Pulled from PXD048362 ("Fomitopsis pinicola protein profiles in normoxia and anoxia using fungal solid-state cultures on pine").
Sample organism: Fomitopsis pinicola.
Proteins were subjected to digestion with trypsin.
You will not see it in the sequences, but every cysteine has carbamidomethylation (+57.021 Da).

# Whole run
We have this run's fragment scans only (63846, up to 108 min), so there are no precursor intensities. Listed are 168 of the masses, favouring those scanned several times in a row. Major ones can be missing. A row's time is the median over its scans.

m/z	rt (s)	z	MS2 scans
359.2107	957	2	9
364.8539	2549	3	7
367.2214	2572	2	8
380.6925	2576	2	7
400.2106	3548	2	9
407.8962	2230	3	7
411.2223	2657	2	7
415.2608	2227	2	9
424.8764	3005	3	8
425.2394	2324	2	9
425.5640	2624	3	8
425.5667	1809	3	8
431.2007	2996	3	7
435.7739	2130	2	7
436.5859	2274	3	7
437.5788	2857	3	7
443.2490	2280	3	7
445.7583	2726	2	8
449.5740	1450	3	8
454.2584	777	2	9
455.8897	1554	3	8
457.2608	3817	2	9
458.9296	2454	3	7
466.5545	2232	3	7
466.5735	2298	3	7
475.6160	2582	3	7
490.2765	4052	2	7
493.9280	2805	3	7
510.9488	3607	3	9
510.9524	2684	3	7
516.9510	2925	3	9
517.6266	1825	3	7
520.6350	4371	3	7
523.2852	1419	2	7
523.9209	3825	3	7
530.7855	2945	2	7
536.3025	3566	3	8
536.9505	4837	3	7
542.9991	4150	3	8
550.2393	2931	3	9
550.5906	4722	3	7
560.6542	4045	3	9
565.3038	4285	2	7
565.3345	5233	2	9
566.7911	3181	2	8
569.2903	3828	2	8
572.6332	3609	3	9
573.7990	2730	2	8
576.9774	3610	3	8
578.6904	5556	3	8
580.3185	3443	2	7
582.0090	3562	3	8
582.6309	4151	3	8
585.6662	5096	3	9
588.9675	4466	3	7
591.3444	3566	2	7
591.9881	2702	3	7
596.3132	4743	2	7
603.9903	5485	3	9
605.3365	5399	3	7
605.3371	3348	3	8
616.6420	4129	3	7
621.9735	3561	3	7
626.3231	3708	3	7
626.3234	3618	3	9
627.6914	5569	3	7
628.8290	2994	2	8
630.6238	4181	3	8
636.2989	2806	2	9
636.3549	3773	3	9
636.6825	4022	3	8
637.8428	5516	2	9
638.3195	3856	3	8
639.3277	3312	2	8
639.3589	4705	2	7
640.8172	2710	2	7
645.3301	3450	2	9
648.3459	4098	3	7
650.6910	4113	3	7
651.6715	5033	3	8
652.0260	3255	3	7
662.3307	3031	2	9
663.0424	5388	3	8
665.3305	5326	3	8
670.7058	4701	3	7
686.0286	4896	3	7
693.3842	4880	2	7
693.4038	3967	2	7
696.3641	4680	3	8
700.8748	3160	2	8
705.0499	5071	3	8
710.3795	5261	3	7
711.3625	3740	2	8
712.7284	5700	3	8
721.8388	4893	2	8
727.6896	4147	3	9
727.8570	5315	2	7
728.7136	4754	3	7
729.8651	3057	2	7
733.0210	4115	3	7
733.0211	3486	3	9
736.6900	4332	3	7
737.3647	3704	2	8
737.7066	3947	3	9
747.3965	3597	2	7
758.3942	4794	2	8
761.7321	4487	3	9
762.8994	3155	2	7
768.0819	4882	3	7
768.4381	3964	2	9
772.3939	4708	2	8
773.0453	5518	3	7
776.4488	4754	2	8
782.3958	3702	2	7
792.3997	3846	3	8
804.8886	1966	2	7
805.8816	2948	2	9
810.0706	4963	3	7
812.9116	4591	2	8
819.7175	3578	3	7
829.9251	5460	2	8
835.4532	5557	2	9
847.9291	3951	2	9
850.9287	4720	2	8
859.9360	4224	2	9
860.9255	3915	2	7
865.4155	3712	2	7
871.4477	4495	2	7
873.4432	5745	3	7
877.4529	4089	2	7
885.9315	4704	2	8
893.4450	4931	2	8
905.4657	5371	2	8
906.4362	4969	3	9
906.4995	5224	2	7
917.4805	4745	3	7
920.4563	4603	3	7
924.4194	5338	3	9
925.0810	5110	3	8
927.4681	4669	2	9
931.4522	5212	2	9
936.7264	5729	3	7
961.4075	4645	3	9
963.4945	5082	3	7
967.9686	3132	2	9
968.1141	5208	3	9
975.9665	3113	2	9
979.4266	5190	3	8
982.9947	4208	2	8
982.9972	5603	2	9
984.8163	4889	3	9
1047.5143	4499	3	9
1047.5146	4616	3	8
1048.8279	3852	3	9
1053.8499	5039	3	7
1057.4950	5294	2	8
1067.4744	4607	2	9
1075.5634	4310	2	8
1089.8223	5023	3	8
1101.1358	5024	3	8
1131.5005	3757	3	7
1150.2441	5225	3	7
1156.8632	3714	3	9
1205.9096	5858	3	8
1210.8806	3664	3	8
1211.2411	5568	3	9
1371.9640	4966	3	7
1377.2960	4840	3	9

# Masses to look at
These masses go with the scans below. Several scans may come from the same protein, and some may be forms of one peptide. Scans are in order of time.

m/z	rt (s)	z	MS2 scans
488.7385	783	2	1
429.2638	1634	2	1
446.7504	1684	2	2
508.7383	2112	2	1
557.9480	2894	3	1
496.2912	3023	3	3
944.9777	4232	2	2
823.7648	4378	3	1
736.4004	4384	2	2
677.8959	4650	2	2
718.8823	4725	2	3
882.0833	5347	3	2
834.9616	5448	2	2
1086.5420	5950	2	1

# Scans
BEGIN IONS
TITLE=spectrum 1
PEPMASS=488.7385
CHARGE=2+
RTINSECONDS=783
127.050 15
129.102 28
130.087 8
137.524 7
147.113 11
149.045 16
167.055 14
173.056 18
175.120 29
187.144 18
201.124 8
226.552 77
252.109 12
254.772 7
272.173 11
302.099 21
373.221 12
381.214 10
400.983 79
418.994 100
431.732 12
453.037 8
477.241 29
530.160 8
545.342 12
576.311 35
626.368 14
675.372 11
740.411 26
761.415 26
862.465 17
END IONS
Proposed sequence: GDEVVTSGGR
Confidence: secure, 99%
From: ATP-grasp domain-containing protein (FOMPIDRAFT_50734, S8EG10, Fomitopsis schrenkii)
Fragment annotation: 576.311 (y6+), 175.120 (y1+), 477.241 (y5+), 302.099 (b3+), 173.056 (b2+), 675.372 (y7+)

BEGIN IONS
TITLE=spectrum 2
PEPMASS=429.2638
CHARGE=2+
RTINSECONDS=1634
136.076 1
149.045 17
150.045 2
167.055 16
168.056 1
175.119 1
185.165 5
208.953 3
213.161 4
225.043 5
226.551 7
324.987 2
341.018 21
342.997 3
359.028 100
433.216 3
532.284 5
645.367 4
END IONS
Proposed sequence: VLIVGSGGR
Confidence: probable, 90%
From: ATP-grasp domain-containing protein (FOMPIDRAFT_50734, S8EG10, Fomitopsis schrenkii)
Fragment annotation: 185.165 (a2+), 532.284 (y6+), 213.161 (b2+), 645.367 (y7+), 433.216 (y5+), 175.119 (y1+)

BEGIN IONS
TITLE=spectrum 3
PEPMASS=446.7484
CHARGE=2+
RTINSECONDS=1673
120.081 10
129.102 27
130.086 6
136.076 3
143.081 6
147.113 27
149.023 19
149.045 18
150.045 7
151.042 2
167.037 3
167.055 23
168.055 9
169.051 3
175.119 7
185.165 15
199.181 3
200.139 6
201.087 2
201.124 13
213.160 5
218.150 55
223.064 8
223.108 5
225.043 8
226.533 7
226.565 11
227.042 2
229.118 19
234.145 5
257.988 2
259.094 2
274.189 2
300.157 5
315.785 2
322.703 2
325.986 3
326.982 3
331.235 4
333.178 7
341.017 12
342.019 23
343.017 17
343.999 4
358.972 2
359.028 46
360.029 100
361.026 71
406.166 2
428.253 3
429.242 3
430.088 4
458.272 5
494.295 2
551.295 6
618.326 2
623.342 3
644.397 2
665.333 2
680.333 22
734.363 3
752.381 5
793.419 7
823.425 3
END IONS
Proposed sequence: VLEYNVR
Confidence: favoured, 70%
From: ATP-grasp domain-containing protein (FOMPIDRAFT_50734, S8EG10, Fomitopsis schrenkii), if the peptide is right
Fragment annotation: 680.333 (y5+), 185.165 (a2+), 175.119 (y1+), 793.419 (y6+), 551.295 (y4+), 213.160 (b2+), 136.076 (immonium Y), 274.189 (y2+)
Probably co-isolated: AAEEFLSK (2+, m/z 447.73): 143.081 (b2+), 147.113 (y1+), 234.145 (y2+), 494.295 (y4+), 623.342 (y5+), 752.381 (y6+), 823.425 (y7+)

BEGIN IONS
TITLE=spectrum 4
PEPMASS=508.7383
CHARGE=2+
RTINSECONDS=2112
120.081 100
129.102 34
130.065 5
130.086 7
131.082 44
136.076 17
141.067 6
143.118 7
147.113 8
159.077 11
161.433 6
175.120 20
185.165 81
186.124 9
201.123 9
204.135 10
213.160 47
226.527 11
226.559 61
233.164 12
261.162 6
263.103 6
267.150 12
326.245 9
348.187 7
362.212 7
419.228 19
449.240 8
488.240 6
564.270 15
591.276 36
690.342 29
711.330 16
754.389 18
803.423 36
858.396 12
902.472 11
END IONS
Proposed sequence: SAFFDTSNK
Confidence: secure, 99%
From: Amidohydrolase-related domain-containing protein (FOMPIDRAFT_1062698, S8DWF2, Fomitopsis schrenkii)
Fragment annotation: 120.081 (immonium F), 131.082 (a2+), 129.102 (y1-H2O+), 711.330 (y6+), 564.270 (y5+), 858.396 (y7+), 159.077 (b2+), 449.240 (y4+), 147.113 (y1+), 348.187 (y3+), 130.086 (y1-NH3+), 141.067 (b2-H2O+)

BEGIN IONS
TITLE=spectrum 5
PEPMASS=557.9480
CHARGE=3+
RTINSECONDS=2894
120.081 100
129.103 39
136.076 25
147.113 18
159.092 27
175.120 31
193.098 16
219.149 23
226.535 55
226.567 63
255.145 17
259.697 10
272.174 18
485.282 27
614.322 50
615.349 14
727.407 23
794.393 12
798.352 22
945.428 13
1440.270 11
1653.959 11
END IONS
Proposed sequence: GMSHITGGGFIENVPR
Confidence: probable, 90%
From: ATP-grasp domain-containing protein (FOMPIDRAFT_50734, S8EG10, Fomitopsis schrenkii)
Fragment annotation: 120.081 (immonium F), 614.322 (y5+), 175.120 (y1+), 485.282 (y4+), 727.407 (y6+), 798.352 (b9+), 272.174 (y2+), 255.145 (y2-NH3+), 945.428 (b10+)

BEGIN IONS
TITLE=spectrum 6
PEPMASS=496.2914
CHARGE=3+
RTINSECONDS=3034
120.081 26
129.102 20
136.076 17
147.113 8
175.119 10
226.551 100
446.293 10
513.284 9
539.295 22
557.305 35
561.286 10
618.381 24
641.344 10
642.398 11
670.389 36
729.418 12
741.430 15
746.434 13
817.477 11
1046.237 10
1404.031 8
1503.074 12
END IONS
Proposed sequence: RGELTLAQATSIVK
Confidence: probable, 90%
From: Amidohydrolase-related domain-containing protein (FOMPIDRAFT_1062698, S8DWF2, Fomitopsis schrenkii)
Fragment annotation: 670.389 (b6+), 557.305 (b5+), 618.381 (y6+), 539.295 (b5-H2O+), 129.102 (y1-H2O+), 741.430 (b7+), 746.434 (y7+), 729.418 (y7-NH3+), 817.477 (y8+), 642.398 (a6+), 446.293 (y4+), 147.113 (y1+)

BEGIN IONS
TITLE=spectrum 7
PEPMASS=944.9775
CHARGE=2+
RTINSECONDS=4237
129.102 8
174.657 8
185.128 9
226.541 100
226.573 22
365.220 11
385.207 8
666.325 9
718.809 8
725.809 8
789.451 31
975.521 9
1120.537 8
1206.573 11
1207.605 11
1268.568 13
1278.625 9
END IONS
Proposed sequence: LAAELNACAADPEVVAFK
Confidence: probable, 90%
From: Amidohydrolase-related domain-containing protein (FOMPIDRAFT_1062698, S8DWF2, Fomitopsis schrenkii)
Fragment annotation: 789.451 (y7+), 1206.573 (y11+), 365.220 (y3+), 975.521 (y9+), 185.128 (b2+), 385.207 (b4+), 129.102 (y1-H2O+)

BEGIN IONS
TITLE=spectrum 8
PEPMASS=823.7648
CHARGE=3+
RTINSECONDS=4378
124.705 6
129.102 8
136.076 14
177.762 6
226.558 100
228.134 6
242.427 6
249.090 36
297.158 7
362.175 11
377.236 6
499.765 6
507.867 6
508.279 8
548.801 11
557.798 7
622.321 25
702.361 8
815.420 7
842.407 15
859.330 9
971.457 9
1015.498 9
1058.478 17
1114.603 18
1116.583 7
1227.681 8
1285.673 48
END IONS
Proposed sequence: VNTRPGFGVSVILASEGYPGSYAK
Confidence: probable, 90%
From: ATP-grasp domain-containing protein (FOMPIDRAFT_50734, S8EG10, Fomitopsis schrenkii)
Fragment annotation: 622.321 (y6+), 1114.603 (b11+), 1058.478 (y10+), 842.407 (y8+), 136.076 (immonium Y), 548.801 (b11-H2O++), 971.457 (y9+), 508.279 (b10++), 1227.681 (b12+), 129.102 (y1-H2O+), 557.798 (b11++), 297.158 (b3-H2O+), 499.765 (b10-NH3++)

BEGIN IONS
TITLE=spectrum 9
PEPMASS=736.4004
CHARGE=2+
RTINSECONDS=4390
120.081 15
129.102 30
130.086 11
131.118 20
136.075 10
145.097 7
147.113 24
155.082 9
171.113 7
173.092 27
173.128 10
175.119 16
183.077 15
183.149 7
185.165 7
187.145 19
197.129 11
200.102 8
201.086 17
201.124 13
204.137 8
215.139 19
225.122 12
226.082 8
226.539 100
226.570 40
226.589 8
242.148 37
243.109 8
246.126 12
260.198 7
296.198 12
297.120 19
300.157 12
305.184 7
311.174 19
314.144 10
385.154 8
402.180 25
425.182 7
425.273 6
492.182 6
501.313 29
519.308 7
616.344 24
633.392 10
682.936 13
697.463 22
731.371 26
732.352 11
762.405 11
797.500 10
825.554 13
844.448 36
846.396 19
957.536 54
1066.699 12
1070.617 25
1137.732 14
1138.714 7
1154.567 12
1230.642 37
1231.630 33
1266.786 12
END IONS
Proposed sequence: IQCILIDDGLGVR
Confidence: secure, 99%
From: Amidohydrolase-related domain-containing protein (FOMPIDRAFT_1062698, S8DWF2, Fomitopsis schrenkii)
Fragment annotation: 957.536 (y9+), 242.148 (b2+), 1230.642 (y11+), 844.448 (y8+), 501.313 (y5+), 731.371 (y7+), 402.180 (b3+), 1070.617 (y10+), 616.344 (y6+), 175.119 (y1+), 225.122 (b2-NH3+), 300.157 (y6-NH3++), 385.154 (b3-NH3+)

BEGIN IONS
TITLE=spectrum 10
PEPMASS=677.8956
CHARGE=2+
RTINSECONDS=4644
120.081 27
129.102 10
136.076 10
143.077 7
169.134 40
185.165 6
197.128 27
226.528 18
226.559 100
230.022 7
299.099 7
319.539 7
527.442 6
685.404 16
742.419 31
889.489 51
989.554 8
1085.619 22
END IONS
Proposed sequence: VGIPVFGPSALAAR
Confidence: probable, 90%
From: ATP-grasp domain-containing protein (FOMPIDRAFT_50734, S8EG10, Fomitopsis schrenkii)
Fragment annotation: 889.489 (y9+), 742.419 (y8+), 120.081 (immonium F), 1085.619 (y11+), 685.404 (y7+), 129.102 (a2+)

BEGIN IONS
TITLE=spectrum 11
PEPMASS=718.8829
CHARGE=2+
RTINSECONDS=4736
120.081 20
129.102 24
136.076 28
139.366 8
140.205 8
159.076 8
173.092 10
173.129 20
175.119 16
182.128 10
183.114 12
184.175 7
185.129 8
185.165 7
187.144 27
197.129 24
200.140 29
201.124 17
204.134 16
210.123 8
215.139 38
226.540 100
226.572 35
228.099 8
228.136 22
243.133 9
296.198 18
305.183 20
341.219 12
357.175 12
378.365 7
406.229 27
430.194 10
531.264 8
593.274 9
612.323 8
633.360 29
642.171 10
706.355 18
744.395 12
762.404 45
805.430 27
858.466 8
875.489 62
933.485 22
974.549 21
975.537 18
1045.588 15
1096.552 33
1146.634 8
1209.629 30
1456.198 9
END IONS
Proposed sequence: QVLYQVLEASMR
Confidence: secure, 99%
From: Amidohydrolase-related domain-containing protein (FOMPIDRAFT_1062698, S8DWF2, Fomitopsis schrenkii)
Fragment annotation: 1096.552 (y9+), 1209.629 (y10+), 200.140 (a2+), 136.076 (immonium Y), 805.430 (y7+), 228.136 (b2+), 933.485 (y8+), 706.355 (y6+), 175.119 (y1+), 341.219 (b3+), 593.274 (y5+), 210.123 (b2-H2O+)

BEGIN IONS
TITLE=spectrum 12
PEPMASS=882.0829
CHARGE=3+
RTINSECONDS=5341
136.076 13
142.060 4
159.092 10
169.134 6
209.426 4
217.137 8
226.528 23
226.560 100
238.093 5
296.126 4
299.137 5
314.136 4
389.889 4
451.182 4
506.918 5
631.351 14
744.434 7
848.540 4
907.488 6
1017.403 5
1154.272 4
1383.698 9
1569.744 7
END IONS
Proposed sequence: IMWSTDGHFWPESYYLGTVQAR
Confidence: uncertain, 60%
From: Amidohydrolase-related domain-containing protein (FOMPIDRAFT_1062698, S8DWF2, Fomitopsis schrenkii), if the peptide is right
Fragment annotation: 631.351 (y6+), 136.076 (immonium Y), 159.092 (immonium W), 1383.698 (y12+), 217.137 (a2+), 1569.744 (y13+), 744.434 (y7+), 907.488 (y8+), 314.136 (internal PES)

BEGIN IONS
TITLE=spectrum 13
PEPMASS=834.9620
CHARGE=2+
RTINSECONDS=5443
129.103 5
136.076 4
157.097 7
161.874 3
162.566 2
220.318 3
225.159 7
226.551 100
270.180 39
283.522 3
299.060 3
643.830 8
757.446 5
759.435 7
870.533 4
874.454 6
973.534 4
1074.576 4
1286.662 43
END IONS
Proposed sequence: GVLIPDTVDEAITGLR
Confidence: probable, 90%
From: ATP-grasp domain-containing protein (FOMPIDRAFT_50734, S8EG10, Fomitopsis schrenkii)
Fragment annotation: 1286.662 (y12+), 270.180 (b3+), 643.830 (y12++), 759.435 (y7+), 157.097 (b2+), 874.454 (y8+), 129.103 (a2+), 1074.576 (y10+), 973.534 (y9+)

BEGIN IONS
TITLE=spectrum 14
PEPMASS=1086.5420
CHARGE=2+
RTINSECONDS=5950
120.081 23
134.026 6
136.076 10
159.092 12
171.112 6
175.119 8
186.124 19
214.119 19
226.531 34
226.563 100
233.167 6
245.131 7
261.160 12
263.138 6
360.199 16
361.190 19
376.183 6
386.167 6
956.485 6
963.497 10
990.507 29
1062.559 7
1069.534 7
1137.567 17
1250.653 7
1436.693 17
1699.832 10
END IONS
Proposed sequence: NVFLDFGEIFPFLSADGQR
Confidence: probable, 90%
From: Amidohydrolase-related domain-containing protein (FOMPIDRAFT_1062698, S8DWF2, Fomitopsis schrenkii)
Fragment annotation: 990.507 (y9+), 120.081 (immonium F), 186.124 (a2+), 214.119 (b2+), 361.190 (b3+), 1137.567 (y10+), 360.199 (y3+), 261.160 (internal FL), 175.119 (y1+), 1250.653 (y11+), 233.167 (internal FL-CO)

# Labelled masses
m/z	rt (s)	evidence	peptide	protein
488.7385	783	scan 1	GDEVVTSGGR	ATP-grasp domain-containing protein (S8EG10)
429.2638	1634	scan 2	VLIVGSGGR	ATP-grasp domain-containing protein (S8EG10)
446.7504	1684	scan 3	VLEYNVR (uncertain)	ATP-grasp domain-containing protein (S8EG10), if the peptide is right
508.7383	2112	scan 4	SAFFDTSNK	Amidohydrolase-related domain-containing protein (S8DWF2)
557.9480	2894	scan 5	GMSHITGGGFIENVPR	ATP-grasp domain-containing protein (S8EG10)
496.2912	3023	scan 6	RGELTLAQATSIVK	Amidohydrolase-related domain-containing protein (S8DWF2)
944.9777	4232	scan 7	LAAELNACAADPEVVAFK	Amidohydrolase-related domain-containing protein (S8DWF2)
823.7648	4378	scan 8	VNTRPGFGVSVILASEGYPGSYAK	ATP-grasp domain-containing protein (S8EG10)
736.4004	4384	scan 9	IQCILIDDGLGVR	Amidohydrolase-related domain-containing protein (S8DWF2)
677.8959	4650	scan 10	VGIPVFGPSALAAR	ATP-grasp domain-containing protein (S8EG10)
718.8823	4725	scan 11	QVLYQVLEASMR	Amidohydrolase-related domain-containing protein (S8DWF2)
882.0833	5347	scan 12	IMWSTDGHFWPESYYLGTVQAR (uncertain)	Amidohydrolase-related domain-containing protein (S8DWF2), if the peptide is right
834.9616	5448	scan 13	GVLIPDTVDEAITGLR	ATP-grasp domain-containing protein (S8EG10)
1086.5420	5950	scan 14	NVFLDFGEIFPFLSADGQR	Amidohydrolase-related domain-containing protein (S8DWF2)

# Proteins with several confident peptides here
- Scans 1, 2, 5, 8, 10 and 13: 6 peptides of ATP-grasp domain-containing protein (FOMPIDRAFT_50734, S8EG10, Fomitopsis schrenkii). These scans cover residues 5-13, 89-102, 158-173, 329-352, 376-385 and 675-690 of its 781 residues. Scan 3 may belong here too.
- Scans 4, 6, 7, 9, 11 and 14: 6 peptides of Amidohydrolase-related domain-containing protein (FOMPIDRAFT_1062698, S8DWF2, Fomitopsis schrenkii). These scans cover residues 110-122, 179-196, 314-332 and 369-403 of its 414 residues. Scan 12 may belong here too.